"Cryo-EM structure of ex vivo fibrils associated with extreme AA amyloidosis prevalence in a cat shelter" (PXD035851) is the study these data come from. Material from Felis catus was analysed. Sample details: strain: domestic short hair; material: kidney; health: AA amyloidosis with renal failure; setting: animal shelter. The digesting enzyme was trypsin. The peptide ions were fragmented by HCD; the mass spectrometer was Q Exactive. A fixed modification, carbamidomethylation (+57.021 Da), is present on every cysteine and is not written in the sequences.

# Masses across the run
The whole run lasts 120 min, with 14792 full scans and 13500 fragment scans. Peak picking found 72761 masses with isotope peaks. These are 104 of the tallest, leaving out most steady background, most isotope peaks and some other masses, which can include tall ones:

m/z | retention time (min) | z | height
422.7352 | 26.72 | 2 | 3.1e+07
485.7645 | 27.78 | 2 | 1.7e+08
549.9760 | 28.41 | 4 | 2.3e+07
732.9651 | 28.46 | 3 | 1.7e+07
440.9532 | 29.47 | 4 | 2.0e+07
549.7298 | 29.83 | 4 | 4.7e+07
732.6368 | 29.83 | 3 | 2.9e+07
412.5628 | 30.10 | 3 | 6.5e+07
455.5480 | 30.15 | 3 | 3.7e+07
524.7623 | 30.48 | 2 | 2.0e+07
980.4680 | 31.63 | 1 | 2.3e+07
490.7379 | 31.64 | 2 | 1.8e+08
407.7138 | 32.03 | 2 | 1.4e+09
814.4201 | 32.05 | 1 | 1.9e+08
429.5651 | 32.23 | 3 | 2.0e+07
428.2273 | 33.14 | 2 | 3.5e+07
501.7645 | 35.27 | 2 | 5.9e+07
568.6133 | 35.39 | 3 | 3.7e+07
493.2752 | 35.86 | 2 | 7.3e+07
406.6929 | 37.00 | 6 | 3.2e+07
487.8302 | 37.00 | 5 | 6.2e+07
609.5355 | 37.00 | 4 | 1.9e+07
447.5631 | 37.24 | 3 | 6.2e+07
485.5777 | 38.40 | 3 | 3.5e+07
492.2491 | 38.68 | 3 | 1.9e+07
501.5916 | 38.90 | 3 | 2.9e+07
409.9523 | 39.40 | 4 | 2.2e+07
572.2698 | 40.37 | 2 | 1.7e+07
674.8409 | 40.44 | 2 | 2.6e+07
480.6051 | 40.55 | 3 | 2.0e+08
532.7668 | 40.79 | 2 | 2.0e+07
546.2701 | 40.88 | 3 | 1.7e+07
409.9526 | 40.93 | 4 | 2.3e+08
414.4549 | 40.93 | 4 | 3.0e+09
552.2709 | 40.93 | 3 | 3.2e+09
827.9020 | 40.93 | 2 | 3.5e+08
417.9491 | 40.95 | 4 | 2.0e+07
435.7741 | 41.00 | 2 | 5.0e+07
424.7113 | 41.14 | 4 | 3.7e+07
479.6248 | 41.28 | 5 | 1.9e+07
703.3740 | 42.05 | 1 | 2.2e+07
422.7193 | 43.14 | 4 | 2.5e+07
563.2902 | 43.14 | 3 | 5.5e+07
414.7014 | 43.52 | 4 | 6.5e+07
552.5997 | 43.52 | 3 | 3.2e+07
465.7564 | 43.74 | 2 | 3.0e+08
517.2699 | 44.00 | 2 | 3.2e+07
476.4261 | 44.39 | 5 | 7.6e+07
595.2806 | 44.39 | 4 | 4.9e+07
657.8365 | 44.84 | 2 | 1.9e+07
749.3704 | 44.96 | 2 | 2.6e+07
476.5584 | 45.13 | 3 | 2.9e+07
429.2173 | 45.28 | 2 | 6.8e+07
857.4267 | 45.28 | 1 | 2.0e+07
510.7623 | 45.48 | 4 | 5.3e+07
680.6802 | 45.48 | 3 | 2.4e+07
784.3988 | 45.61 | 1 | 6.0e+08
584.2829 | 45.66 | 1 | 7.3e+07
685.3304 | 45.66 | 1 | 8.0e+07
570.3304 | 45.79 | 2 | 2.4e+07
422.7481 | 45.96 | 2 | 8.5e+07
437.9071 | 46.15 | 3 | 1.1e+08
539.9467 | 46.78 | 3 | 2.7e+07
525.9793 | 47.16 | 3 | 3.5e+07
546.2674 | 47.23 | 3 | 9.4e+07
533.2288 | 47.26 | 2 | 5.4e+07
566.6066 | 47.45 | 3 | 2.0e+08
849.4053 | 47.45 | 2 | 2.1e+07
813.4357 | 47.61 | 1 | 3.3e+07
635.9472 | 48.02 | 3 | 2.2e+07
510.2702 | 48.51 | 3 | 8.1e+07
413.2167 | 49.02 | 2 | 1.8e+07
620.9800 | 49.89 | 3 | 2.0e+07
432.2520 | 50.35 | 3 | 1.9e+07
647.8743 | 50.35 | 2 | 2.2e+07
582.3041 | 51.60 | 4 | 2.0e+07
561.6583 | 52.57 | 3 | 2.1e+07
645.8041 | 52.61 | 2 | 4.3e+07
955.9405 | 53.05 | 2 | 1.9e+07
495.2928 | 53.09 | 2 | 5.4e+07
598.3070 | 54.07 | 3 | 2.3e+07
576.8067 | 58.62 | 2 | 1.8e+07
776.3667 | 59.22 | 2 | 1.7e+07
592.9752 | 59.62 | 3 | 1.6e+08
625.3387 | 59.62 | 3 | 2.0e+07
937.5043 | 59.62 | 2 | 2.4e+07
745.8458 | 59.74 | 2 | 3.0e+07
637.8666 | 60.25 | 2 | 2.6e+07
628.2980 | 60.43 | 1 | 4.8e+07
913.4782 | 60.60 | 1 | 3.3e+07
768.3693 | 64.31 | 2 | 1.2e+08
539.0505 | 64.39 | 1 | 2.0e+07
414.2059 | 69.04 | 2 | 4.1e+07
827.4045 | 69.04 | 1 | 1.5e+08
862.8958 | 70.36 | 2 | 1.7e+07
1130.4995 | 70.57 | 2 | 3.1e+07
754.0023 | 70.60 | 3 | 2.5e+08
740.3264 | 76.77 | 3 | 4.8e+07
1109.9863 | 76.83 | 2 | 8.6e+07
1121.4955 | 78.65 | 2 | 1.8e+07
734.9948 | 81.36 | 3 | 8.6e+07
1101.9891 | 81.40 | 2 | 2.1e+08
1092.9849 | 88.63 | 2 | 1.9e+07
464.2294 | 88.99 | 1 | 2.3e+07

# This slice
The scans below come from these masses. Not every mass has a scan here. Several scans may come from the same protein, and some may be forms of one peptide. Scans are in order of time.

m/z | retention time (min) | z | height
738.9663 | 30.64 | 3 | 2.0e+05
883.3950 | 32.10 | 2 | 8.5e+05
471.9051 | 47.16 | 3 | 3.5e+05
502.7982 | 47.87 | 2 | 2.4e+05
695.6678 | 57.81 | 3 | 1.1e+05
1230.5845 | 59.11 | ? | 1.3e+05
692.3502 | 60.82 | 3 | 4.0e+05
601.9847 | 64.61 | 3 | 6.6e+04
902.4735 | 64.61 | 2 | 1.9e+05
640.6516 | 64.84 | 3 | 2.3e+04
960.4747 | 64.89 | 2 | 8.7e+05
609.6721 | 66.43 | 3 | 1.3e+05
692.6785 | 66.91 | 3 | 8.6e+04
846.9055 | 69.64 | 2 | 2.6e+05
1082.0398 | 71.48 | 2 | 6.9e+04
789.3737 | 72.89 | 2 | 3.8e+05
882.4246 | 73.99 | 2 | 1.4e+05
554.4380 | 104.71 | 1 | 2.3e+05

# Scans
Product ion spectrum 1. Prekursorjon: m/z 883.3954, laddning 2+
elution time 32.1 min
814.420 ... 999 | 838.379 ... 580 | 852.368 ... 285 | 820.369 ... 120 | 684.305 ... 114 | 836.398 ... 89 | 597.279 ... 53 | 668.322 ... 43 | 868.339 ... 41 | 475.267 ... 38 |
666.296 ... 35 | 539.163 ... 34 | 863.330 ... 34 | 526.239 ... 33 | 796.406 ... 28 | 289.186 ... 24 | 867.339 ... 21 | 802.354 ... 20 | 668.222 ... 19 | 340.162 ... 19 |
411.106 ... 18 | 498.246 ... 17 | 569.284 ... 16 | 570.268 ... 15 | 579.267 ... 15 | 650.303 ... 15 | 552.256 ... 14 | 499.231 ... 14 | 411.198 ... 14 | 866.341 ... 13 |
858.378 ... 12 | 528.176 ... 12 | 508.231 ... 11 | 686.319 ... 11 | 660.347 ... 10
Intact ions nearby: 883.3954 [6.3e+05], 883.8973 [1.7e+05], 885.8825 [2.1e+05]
Fragment matches: nothing assigned
Putative peptide: unknown

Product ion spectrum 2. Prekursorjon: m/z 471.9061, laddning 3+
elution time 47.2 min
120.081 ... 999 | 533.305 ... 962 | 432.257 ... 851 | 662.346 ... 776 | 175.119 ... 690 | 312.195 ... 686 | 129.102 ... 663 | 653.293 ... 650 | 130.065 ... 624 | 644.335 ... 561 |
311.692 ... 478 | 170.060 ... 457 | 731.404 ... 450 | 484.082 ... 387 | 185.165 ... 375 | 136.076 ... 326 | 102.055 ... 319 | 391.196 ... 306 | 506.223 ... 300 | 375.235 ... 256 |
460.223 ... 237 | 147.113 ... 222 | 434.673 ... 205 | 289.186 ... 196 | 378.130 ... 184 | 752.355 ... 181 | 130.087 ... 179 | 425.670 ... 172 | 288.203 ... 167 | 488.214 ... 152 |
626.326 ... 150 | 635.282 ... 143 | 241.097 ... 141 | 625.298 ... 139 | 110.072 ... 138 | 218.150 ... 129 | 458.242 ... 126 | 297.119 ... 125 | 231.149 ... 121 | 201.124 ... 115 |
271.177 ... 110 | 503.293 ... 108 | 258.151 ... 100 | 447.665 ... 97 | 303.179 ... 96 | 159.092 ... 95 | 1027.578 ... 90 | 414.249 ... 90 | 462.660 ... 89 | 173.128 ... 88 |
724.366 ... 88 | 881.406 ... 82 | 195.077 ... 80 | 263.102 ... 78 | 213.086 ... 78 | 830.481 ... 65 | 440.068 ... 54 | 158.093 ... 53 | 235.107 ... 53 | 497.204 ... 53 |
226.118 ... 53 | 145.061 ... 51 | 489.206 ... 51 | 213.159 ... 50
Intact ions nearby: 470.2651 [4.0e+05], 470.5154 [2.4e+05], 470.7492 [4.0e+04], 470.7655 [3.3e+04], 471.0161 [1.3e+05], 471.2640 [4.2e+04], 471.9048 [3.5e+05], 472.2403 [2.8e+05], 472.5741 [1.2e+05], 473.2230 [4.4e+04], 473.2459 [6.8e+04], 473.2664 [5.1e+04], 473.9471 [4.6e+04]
Fragment matches: 102.06: imm. E, 120.08: imm. F, 145.06: internal GS, 158.09: y1-NH3, 173.13: internal SI-CO, 175.12: y1, 201.12: internal SI, 235.11: internal FD-CO, 258.15: y5-H2O++, 263.10: internal FD, 271.18: y2-NH3, 288.20: y2, 375.24: y3, 378.13: internal FDD, 391.20: b3, 414.25: y4-H2O, 432.26: y4, 488.21: b4-H2O, 506.22: b4, 533.31: y5, 625.30: a5, 635.28: b5-H2O, 644.34: y6-H2O, 653.29: b5, 662.35: y6, 724.37: a6, 752.36: b6, 881.41: b7
Putative peptide: KFDDFVETGSIR, 0.99

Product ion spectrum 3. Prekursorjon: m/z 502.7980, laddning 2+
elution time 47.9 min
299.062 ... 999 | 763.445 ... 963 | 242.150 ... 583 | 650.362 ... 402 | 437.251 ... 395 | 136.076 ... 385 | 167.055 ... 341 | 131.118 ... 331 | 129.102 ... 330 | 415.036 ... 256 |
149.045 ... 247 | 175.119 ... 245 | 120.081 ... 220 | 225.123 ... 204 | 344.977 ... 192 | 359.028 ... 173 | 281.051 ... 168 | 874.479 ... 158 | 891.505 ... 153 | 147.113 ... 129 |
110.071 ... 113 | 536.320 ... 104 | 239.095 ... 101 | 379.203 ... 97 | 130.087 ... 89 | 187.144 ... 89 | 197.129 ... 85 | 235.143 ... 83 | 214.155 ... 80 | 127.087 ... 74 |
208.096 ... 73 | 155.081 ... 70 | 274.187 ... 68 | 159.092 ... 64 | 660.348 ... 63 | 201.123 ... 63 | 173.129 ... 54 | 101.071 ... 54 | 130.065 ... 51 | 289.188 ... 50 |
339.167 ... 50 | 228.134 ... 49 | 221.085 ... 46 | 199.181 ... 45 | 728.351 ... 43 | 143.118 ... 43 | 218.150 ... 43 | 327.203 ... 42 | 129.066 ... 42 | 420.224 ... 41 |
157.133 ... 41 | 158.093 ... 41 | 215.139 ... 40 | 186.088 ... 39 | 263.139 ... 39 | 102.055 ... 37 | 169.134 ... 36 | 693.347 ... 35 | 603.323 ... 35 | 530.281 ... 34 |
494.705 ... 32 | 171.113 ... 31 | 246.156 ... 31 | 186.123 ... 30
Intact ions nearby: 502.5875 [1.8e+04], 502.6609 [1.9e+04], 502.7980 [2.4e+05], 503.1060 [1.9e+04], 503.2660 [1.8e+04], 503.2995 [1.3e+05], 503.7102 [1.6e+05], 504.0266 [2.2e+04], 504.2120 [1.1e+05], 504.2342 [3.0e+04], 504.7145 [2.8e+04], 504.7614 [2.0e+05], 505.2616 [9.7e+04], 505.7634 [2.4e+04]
Fragment matches: 101.07: imm. Q, 136.08: imm. Y, 158.09: y1-NH3, 175.12: y1, 214.16: a2, 225.12: b2-NH3, 228.13: internal IN, 235.14: internal VY-CO, 242.15: b2, 263.14: internal VY, 274.19: y2, 327.20: internal INV, 420.22: y3-NH3, 437.25: y3, 536.32: y4, 650.36: y5, 763.45: y6, 874.48: y7-NH3, 891.51: y7
Putative peptide: IQINVYVR, 0.99

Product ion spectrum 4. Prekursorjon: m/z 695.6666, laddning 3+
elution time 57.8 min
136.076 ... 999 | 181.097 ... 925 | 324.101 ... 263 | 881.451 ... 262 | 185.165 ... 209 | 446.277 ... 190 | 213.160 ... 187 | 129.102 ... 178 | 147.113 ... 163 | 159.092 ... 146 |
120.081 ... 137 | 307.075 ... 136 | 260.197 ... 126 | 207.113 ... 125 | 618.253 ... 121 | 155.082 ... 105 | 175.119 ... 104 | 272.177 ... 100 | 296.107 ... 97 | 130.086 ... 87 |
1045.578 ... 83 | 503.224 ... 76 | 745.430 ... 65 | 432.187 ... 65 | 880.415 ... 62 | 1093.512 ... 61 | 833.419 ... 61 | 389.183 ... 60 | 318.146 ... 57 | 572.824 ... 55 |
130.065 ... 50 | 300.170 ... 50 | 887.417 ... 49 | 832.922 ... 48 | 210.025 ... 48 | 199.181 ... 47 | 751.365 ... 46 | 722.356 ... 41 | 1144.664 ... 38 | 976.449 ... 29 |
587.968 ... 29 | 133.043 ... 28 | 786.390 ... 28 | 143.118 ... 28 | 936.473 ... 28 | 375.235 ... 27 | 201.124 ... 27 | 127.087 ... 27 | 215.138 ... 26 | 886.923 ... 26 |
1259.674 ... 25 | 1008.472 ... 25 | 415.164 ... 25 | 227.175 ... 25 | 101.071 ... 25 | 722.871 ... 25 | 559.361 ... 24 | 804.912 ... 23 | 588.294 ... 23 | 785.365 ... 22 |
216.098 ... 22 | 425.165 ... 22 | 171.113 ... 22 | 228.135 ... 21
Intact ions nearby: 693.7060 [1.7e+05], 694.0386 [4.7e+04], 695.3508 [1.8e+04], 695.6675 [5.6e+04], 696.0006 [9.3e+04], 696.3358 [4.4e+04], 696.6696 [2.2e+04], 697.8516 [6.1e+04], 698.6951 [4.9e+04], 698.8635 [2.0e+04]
Fragment matches: 127.09: internal PG-CO, 129.10: y1-H2O, 130.09: y1-NH3, 133.04: imm. C(cam), 136.08: imm. Y, 147.11: y1, 155.08: internal PG, 159.09: imm. W, 260.20: y2, 272.18: internal WI-CO, 296.11: a2, 300.17: internal WI, 318.15: internal PGY, 324.10: b2, 432.19: internal PGYN, 446.28: y3, 503.22: internal PGYNA, 559.36: y4, 572.82: y9++, 587.97: y15+++, 618.25: internal PGYNAD, 722.87: y12++, 745.43: y5, 832.92: y14++, 833.42: y14++ M+1, 881.45: y15++, 1045.58: y8, 1144.66: y9, 1259.67: y10
Putative peptide: YCPGYNADVGDKWIWLK, 0.99

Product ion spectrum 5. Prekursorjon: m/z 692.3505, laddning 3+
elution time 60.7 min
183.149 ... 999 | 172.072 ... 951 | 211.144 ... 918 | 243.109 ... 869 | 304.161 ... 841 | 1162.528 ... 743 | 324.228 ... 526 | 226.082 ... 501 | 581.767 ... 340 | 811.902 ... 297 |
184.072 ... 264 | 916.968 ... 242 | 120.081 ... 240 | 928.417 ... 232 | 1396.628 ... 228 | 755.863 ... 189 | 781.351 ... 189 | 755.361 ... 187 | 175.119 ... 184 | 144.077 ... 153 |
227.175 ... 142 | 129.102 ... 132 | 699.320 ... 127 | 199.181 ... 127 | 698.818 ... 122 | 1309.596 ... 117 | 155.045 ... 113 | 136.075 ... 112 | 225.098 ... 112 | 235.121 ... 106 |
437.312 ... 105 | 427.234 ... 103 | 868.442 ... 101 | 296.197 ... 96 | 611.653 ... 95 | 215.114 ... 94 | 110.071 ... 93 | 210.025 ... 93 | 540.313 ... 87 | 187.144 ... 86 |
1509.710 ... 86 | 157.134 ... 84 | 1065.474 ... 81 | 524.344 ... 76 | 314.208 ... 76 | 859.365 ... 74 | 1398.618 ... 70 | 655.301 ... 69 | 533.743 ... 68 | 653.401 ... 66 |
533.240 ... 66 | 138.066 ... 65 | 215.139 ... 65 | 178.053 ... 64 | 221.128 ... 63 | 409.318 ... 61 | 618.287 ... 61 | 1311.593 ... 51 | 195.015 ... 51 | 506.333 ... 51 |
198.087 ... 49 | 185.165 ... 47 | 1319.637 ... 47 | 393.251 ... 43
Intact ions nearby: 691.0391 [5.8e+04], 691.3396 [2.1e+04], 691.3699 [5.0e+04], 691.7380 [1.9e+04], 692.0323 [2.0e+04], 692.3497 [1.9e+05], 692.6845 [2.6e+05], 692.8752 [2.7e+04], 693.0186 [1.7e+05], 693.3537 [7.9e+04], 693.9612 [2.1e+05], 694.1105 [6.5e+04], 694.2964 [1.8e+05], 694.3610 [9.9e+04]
Fragment matches: 110.07: imm. H, 120.08: imm. F, 136.08: imm. Y, 144.08: a2, 155.05: b2-NH3, 172.07: b2, 175.12: y1, 183.15: internal PI-CO, 199.18: internal II-CO, 211.14: internal PI, 215.11: a3, 225.10: b3-H2O, 226.08: b3-NH3, 227.18: internal II, 235.12: internal PH, 243.11: b3, 296.20: internal ILS-H2O, 304.16: y2, 314.21: internal ILS, 324.23: internal PII, 437.31: internal PIIL, 524.34: internal PIILS, 533.24: y8++, 533.74: y8++ M+1, 581.77: y9++, 611.65: y15+++, 618.29: y5, 655.30: y10++, 698.82: y11++, 699.32: y11++ M+1, 755.36: y12++, 755.86: y12++ M+1, 781.35: y6, 811.90: y13++, 868.44: y14++, 916.97: y15++, 928.42: y7, 1065.47: y8, 1162.53: y9, 1309.60: y10, 1396.63: y11, 1509.71: y12
Putative peptide: NGAPIILSFPHFYQADER, 0.99

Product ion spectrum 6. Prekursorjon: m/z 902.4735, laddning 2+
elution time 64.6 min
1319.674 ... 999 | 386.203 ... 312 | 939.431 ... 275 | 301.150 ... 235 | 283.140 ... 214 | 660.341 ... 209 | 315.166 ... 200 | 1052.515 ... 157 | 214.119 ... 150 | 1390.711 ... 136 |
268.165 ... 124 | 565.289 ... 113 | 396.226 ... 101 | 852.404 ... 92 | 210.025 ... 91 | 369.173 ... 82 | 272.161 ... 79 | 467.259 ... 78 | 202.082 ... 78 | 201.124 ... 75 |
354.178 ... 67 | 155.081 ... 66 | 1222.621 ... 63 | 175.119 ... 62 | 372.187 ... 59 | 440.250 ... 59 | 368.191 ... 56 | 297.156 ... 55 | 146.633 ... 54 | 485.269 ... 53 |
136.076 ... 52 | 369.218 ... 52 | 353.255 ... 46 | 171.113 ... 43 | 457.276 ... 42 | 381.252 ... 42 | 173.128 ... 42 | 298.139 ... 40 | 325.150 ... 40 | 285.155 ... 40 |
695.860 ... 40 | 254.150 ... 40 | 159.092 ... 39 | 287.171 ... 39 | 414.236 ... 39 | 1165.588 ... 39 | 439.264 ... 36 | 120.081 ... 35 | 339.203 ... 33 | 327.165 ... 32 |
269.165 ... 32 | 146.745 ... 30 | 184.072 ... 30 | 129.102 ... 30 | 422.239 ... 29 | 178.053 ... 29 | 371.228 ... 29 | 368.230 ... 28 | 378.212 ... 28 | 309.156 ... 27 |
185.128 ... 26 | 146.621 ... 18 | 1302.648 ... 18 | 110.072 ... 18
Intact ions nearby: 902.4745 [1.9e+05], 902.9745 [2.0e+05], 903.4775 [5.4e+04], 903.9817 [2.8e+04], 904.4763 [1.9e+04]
Fragment matches: 120.08: imm. F, 155.08: internal PG, 159.09: imm. W, 171.11: internal GL, 173.13: internal SL-CO, 175.12: y1, 184.07: internal NS-H2O, 185.13: internal LA, 201.12: internal SL, 202.08: internal NS, 214.12: b2, 254.15: internal SLA-H2O, 268.17: internal PGL, 272.16: internal SLA, 283.14: b3-H2O, 297.16: internal NSL-H2O, 301.15: b3, 315.17: internal NSL, 339.20: internal LAPG, 371.23: internal GLIS, 381.25: internal PGLI, 386.20: internal NSLA, 396.23: b4-H2O, 414.24: b4, 457.28: a5, 467.26: b5-H2O, 485.27: b5, 565.29: y4, 660.34: y12++, 695.86: y13++, 852.40: y7, 939.43: y8, 1052.52: y9, 1222.62: y11, 1302.65: y12-NH3, 1319.67: y12, 1390.71: y13
Putative peptide: VNSLAPGLISGTEGFWR, 0.99

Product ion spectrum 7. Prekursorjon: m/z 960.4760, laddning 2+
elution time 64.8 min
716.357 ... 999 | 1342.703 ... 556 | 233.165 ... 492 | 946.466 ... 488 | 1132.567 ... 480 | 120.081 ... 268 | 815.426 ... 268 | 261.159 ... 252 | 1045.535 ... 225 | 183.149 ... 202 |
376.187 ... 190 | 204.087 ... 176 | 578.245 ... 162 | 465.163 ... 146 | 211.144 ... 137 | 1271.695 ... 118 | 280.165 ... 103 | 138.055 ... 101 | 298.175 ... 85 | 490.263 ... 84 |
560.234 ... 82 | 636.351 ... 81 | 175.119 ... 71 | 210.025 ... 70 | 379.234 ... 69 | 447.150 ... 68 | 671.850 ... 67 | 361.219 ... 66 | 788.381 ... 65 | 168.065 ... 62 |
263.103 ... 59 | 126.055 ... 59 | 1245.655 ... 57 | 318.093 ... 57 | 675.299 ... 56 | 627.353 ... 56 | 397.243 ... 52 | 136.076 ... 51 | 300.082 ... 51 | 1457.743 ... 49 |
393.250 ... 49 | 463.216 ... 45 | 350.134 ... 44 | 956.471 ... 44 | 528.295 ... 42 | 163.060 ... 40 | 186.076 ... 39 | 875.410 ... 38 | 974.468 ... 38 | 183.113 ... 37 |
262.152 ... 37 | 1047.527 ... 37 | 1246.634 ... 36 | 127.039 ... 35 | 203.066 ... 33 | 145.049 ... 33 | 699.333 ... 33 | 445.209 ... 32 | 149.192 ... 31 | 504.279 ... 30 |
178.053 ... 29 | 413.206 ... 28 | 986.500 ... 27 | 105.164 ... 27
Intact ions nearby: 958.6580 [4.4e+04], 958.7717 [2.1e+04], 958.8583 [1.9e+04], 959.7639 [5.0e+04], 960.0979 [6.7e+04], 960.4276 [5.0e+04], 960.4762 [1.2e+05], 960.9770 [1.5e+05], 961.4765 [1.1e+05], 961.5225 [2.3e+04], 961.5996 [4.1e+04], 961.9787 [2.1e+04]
Fragment matches: 120.08: imm. F, 175.12: y1, 183.15: internal PI-CO, 203.07: internal DS, 211.14: internal PI, 233.17: a2, 261.16: b2, 262.15: y2, 263.10: internal FD, 280.17: internal PIS-H2O, 298.18: internal PIS, 300.08: internal DSD-H2O, 318.09: internal DSD, 350.13: internal FDS, 361.22: y3, 376.19: b3, 397.24: internal PISV, 413.21: internal SDPI, 445.21: b4-H2O, 463.22: b4, 465.16: internal FDSD, 490.26: y4, 560.23: b5-H2O, 578.25: b5, 627.35: internal PISVMV, 671.85: y12++, 675.30: b6, 699.33: y6-NH3, 716.36: y6, 788.38: b7, 815.43: y7, 875.41: b8, 946.47: y8, 956.47: b9-H2O, 1045.54: y9, 1132.57: y10, 1245.66: y11, 1342.70: y12, 1457.74: y13
Putative peptide: LFDSDPISVMVPEEVSR, 0.99

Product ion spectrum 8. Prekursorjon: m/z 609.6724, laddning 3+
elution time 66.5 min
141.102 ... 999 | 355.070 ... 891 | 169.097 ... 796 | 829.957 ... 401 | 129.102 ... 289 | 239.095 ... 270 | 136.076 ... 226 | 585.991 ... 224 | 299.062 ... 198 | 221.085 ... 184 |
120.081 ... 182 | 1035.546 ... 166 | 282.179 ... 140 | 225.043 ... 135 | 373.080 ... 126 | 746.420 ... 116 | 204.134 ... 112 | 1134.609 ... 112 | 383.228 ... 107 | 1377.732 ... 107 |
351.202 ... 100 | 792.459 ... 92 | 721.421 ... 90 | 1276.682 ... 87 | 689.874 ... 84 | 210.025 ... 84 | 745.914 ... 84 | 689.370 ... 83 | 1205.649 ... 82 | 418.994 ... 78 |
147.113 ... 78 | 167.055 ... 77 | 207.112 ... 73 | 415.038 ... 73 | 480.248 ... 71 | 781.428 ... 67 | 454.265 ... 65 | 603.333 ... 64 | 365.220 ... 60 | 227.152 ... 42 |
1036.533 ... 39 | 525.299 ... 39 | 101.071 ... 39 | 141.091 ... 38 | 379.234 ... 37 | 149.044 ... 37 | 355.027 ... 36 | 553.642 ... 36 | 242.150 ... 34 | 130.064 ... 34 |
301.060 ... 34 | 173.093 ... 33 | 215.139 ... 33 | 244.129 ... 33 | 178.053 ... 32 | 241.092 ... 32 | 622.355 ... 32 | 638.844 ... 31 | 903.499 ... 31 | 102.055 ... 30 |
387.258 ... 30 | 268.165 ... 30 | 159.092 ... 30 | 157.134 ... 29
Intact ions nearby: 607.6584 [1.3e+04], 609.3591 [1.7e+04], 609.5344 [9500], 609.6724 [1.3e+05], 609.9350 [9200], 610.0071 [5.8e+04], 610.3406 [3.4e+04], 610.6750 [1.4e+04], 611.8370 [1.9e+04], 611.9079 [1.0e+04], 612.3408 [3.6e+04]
Fragment matches: 101.07: imm. Q, 102.06: imm. E, 120.08: imm. F, 129.10: y1-H2O, 141.10: a2, 147.11: y1, 169.10: b2, 173.09: internal TA, 204.13: y2, 215.14: internal IT, 242.15: internal AAV, 244.13: internal TAA, 282.18: internal PAI, 351.20: y3, 379.23: internal PPAI, 383.23: internal PAIT, 454.27: internal PAITA, 480.25: y4, 525.30: internal PAITAA, 553.64: y16+++, 585.99: y17+++, 603.33: y11++, 622.36: b7, 638.84: y12++, 689.37: y13++, 689.87: y13++ M+1, 721.42: y6, 745.91: y14++, 746.42: y14++ M+1, 781.43: y15++, 792.46: b9, 829.96: y16++, 903.50: y8-NH3, 1035.55: b11, 1134.61: y10, 1205.65: y11, 1276.68: y12, 1377.73: y13
Putative peptide: APPAITAAVDQALKEFGK, 0.99

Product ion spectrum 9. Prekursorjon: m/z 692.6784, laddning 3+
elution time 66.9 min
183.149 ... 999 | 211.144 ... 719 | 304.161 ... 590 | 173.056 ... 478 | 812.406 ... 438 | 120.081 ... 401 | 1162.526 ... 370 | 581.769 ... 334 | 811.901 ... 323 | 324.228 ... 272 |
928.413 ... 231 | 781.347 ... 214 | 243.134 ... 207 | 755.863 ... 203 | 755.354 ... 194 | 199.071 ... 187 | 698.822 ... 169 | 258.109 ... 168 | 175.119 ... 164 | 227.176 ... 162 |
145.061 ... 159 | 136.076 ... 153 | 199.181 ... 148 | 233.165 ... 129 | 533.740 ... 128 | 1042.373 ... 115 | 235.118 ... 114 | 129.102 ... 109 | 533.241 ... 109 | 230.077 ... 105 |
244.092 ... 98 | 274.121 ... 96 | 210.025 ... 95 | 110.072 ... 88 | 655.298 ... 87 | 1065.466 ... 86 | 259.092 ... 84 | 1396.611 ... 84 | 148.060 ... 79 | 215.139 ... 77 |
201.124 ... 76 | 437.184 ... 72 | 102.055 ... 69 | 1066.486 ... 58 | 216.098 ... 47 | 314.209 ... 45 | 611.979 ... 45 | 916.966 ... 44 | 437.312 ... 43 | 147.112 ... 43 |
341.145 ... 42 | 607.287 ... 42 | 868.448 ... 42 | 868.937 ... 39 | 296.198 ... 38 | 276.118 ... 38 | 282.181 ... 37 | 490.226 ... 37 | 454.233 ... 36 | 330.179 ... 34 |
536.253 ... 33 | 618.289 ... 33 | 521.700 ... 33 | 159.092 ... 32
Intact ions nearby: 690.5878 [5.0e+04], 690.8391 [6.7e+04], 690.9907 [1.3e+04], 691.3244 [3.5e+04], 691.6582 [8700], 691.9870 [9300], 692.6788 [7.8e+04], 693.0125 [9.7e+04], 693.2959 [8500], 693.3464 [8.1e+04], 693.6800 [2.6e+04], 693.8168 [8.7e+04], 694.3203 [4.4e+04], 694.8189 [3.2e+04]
Against scan 5, the neutral mass is about 0.98 Da heavier. Recurring here: scan 5's y9++, y10++, y11, y11++, y12++, y13++, y14++ and y15++. Moved by the same mass: that scan's b2 to 173.06, b3 to 244.09.
Fragment matches: 102.06: imm. E, 110.07: imm. H, 120.08: imm. F, 136.08: imm. Y, 145.06: a2, 173.06: b2, 175.12: y1, 183.15: internal PI-CO, 199.18: internal II-CO, 201.12: internal LS, 211.14: internal PI, 216.10: a3, 227.18: internal II, 235.12: internal PH, 244.09: b3, 282.18: internal API, 296.20: internal ILS-H2O, 304.16: y2, 314.21: internal ILS, 324.23: internal PII, 341.15: b4, 437.31: internal PIIL, 454.23: b5, 490.23: y4, 533.24: y8++, 533.74: y8++ M+1, 581.77: y9++, 618.29: y5, 655.30: y10++, 698.82: y11++, 755.35: y12++, 781.35: y6, 811.90: y13++, 812.41: y13++ M+1, 868.45: y14++, 916.97: y15++, 928.41: y7, 1065.47: y8, 1162.53: y9, 1396.61: y11
Putative peptide: N(deam)GAPIILSFPHFYQADER, 0.95

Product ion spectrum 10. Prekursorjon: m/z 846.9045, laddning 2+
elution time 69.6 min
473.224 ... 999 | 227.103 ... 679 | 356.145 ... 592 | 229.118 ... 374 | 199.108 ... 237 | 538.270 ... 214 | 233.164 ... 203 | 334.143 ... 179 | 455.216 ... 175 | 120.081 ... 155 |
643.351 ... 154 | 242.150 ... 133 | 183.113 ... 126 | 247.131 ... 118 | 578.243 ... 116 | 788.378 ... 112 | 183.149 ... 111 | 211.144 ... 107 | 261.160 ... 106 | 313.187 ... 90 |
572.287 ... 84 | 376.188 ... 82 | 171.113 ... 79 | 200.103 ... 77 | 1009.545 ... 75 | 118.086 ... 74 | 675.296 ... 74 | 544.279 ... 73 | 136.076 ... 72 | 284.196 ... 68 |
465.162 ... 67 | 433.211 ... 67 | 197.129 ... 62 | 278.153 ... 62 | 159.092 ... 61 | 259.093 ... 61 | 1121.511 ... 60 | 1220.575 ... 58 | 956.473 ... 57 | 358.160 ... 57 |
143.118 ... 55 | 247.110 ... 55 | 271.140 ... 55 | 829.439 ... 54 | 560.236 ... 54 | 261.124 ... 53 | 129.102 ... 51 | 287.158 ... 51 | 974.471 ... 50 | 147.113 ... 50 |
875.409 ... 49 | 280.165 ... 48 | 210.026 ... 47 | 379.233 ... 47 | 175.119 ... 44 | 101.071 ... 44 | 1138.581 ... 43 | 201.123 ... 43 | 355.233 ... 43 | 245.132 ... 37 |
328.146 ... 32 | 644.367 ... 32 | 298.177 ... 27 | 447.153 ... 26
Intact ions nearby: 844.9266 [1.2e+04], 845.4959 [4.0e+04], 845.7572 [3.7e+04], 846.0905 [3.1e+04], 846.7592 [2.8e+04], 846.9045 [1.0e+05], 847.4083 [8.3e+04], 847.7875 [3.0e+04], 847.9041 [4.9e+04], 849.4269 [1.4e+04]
Relative to scan 7, this peptide measures about 227.14 Da lighter. Shared peaks include that scan's b2, b3, b5, b6, b7 and b8.
Fragment matches: 118.09: y1, 120.08: imm. F, 183.11: internal IS-H2O, 183.15: internal PI-CO, 197.13: internal VP, 199.11: internal PE-CO, 201.12: internal IS, 211.14: internal PI, 227.10: internal PE, 229.12: y2-H2O, 233.16: a2, 247.11: internal VM(ox), 247.13: y2, 259.09: internal EE, 261.16: b2, 280.17: internal PIS-H2O, 298.18: internal PIS, 334.14: internal SVM(ox), 356.15: internal PEE, 358.16: y3-H2O, 376.19: b3, 433.21: internal SVM(ox)V, 455.22: y4-H2O, 465.16: internal FDSD, 473.22: y4, 544.28: internal PISVM(ox), 560.24: b5-H2O, 572.29: y5, 578.24: b5, 675.30: b6, 788.38: b7, 875.41: b8, 956.47: b9-H2O, 974.47: b9, 1121.51: b10, 1220.58: b11
Putative peptide: LFDSDPISVM(ox)VPEEV, 0.99

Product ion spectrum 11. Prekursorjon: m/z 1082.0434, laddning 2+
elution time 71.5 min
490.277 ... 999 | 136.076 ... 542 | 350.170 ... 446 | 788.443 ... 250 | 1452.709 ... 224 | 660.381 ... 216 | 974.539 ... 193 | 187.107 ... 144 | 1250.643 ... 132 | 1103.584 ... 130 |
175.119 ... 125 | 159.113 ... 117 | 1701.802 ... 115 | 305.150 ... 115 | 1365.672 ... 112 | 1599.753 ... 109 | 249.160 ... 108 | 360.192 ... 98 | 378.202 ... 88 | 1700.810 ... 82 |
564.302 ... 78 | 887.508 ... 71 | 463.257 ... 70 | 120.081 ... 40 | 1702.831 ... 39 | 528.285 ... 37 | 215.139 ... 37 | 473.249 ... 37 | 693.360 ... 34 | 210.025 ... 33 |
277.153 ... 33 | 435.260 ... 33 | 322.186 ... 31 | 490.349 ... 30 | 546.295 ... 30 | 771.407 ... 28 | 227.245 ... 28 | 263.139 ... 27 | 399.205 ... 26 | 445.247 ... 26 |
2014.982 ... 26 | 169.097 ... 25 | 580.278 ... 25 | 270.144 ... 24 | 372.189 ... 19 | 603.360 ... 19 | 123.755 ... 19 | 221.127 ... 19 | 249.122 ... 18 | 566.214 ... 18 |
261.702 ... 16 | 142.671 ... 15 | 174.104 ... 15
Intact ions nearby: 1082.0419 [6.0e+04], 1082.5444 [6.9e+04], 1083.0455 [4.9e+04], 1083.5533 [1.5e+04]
Fragment matches: 120.08: imm. F, 136.08: imm. Y, 159.11: a2, 169.10: b2-H2O, 175.12: y1, 187.11: b2, 215.14: internal IT, 221.13: internal TF-CO, 249.12: internal TF, 249.16: internal YI-CO, 263.14: internal VY, 277.15: internal YI, 322.19: y2, 350.17: b3, 360.19: internal YIT-H2O, 372.19: internal SVQG, 378.20: internal YIT, 435.26: a4, 445.25: b4-H2O, 463.26: b4, 473.25: y4-NH3, 490.28: y4, 546.30: b5-H2O, 564.30: b5, 603.36: y5, 660.38: y6, 693.36: b6-H2O, 771.41: y7-NH3, 788.44: y7, 887.51: y8, 974.54: y9, 1103.58: y10, 1250.64: y11, 1365.67: y12, 1452.71: y13, 1700.81: y15, 1701.80: y15 M+1
Putative peptide: SVYITFSDFESVQGLPAFR, 0.99

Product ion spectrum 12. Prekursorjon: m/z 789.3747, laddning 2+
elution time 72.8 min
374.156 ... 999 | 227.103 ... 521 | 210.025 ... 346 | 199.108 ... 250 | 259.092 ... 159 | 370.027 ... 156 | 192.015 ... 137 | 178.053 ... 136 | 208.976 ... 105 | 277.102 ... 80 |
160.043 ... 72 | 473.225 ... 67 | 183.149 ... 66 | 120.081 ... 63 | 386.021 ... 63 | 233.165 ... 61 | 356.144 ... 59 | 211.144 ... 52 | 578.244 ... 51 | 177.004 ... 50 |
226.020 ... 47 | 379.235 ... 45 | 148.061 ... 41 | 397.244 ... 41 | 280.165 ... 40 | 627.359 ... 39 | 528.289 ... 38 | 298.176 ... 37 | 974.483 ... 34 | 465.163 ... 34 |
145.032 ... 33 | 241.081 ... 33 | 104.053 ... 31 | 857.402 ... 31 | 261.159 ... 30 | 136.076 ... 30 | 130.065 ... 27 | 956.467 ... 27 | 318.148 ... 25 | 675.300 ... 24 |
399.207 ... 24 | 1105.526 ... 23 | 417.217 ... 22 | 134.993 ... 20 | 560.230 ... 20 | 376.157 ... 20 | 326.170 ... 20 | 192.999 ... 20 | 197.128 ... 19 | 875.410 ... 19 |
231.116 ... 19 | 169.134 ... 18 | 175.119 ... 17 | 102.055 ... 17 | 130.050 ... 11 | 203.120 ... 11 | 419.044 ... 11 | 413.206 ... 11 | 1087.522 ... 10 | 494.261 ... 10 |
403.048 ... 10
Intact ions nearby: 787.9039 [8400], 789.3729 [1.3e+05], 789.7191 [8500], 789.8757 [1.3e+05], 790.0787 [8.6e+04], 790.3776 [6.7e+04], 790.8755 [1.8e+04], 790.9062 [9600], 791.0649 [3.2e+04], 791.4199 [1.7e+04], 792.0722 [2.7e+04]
Relative to scan 7, the neutral mass is about 342.20 Da lighter. The peaks in common include that scan's b2, b5, b6 and b8. Moved by the same mass: that scan's y4 to 148.06 (y1 here), y6 to 374.16 (y3 here), y7 to 473.23 (y4 here).
Fragment matches: 102.06: imm. E, 104.05: imm. M, 120.08: imm. F, 130.05: y1-H2O, 148.06: y1, 169.13: internal VP-CO, 183.15: internal PI-CO, 197.13: internal VP, 199.11: internal PE-CO, 203.12: internal VM-CO, 211.14: internal PI, 227.10: internal PE, 231.12: internal VM, 233.17: a2, 259.09: y2-H2O, 261.16: b2, 277.10: y2, 280.17: internal PIS-H2O, 298.18: internal PIS, 318.15: internal SVM, 326.17: internal DPI, 356.14: y3-H2O, 374.16: y3, 397.24: internal PISV, 413.21: internal SDPI, 417.22: internal SVMV, 465.16: internal FDSD, 473.23: y4, 560.23: b5-H2O, 578.24: b5, 675.30: b6, 857.40: b8-H2O, 875.41: b8, 956.47: b9-H2O, 974.48: b9, 1087.52: b10-H2O, 1105.53: b10
Putative peptide: LFDSDPISVMVPEE, 0.99

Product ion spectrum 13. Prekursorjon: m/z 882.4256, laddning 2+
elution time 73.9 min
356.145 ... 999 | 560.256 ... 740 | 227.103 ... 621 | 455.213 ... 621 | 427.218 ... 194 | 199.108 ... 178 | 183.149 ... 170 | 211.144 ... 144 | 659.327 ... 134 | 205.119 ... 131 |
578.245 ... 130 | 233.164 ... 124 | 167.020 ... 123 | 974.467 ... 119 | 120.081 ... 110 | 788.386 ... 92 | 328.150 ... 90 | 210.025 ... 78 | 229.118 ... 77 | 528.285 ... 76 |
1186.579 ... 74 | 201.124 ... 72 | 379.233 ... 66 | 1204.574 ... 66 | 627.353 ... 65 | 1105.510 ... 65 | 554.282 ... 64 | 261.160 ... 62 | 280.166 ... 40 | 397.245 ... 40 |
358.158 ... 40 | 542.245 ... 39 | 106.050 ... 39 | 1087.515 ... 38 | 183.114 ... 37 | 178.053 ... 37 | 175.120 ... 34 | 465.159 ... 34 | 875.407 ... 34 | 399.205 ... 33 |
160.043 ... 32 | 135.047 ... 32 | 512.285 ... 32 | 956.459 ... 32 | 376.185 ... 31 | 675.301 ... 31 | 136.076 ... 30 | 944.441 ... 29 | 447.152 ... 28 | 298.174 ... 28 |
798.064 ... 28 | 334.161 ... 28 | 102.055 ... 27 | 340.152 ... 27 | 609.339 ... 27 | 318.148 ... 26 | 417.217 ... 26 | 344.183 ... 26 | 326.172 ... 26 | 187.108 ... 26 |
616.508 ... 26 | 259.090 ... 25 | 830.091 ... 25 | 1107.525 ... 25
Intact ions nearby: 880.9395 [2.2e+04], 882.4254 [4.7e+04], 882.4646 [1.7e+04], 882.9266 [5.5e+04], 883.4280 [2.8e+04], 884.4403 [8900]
Against scan 7, this peptide measures about 156.10 Da lighter. The peaks in common include that scan's b2, b3, b5, b6, b7 and b8. Shifted by that mass: that scan's y2 to 106.05 (y1 here), y3 to 205.12 (y2 here), y4 to 334.16 (y3 here), y6 to 560.26 (y5 here), y7 to 659.33 (y6 here).
Fragment matches: 102.06: imm. E, 106.05: y1, 120.08: imm. F, 187.11: y2-H2O, 205.12: y2, 233.16: a2, 261.16: b2, 280.17: internal PIS-H2O, 298.17: internal PIS, 318.15: internal SVM, 326.17: internal DPI, 334.16: y3, 340.15: internal EEV-H2O, 356.15: internal PEE, 358.16: internal EEV, 376.19: b3, 397.25: internal PISV, 417.22: internal SVMV, 455.21: internal VPEE, 465.16: internal FDSD, 528.29: internal PISVM, 542.25: y5-H2O, 560.26: y5, 578.25: b5, 627.35: internal PISVMV, 659.33: y6, 675.30: b6, 788.39: b7, 875.41: b8, 956.46: b9-H2O, 974.47: b9, 1087.52: b10-H2O, 1105.51: b10, 1186.58: y11, 1204.57: b11
Putative peptide: LFDSDPISVMVPEEVS, 0.99

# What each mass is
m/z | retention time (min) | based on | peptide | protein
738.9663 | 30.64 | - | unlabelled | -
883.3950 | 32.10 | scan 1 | unlabelled | -
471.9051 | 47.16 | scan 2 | KFDDFVETGSIR | SCARB2
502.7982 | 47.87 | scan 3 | IQINVYVR | SCARB2
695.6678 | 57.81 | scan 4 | YCPGYNADVGDKWIWLK | NDUFA10
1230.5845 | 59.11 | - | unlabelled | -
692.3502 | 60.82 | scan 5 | NGAPIILSFPHFYQADER | SCARB2
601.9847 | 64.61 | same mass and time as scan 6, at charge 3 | VNSLAPGLISGTEGFWR | DECR2
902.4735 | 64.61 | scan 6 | VNSLAPGLISGTEGFWR | DECR2
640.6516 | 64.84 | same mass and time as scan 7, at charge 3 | LFDSDPISVMVPEEVSR | CLU
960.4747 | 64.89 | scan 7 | LFDSDPISVMVPEEVSR | CLU
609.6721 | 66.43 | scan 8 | APPAITAAVDQALKEFGK | DECR2
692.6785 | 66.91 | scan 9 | N(deam)GAPIILSFPHFYQADER | SCARB2
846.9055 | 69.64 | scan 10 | LFDSDPISVM(ox)VPEEV | CLU
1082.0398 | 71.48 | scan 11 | SVYITFSDFESVQGLPAFR | SCARB2
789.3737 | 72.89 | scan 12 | LFDSDPISVMVPEE | CLU
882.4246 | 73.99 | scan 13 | LFDSDPISVMVPEEVS | CLU
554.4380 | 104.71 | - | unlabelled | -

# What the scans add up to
- Scans 2, 3, 5, 9 and 11: 4 peptides of Scavenger receptor class B member 2 (SCARB2, A0ABI7YPN9). These scans cover residues 276-294, 331-348 and 383-402 of its 478 residues.
- Scans 6 and 8: 2 peptides of Peroxisomal 2,4-dienoyl-CoA reductase [(3E)-enoyl-CoA-producing] (DECR2, A0ABI7WMM6). These scans cover residues 89-106 and 203-219 of its 298 residues.
- Scans 7, 10, 12 and 13: 4 peptides of Clusterin (CLU, A0ABI7ZKA1). These scans cover residues 418-434 of its 458 residues.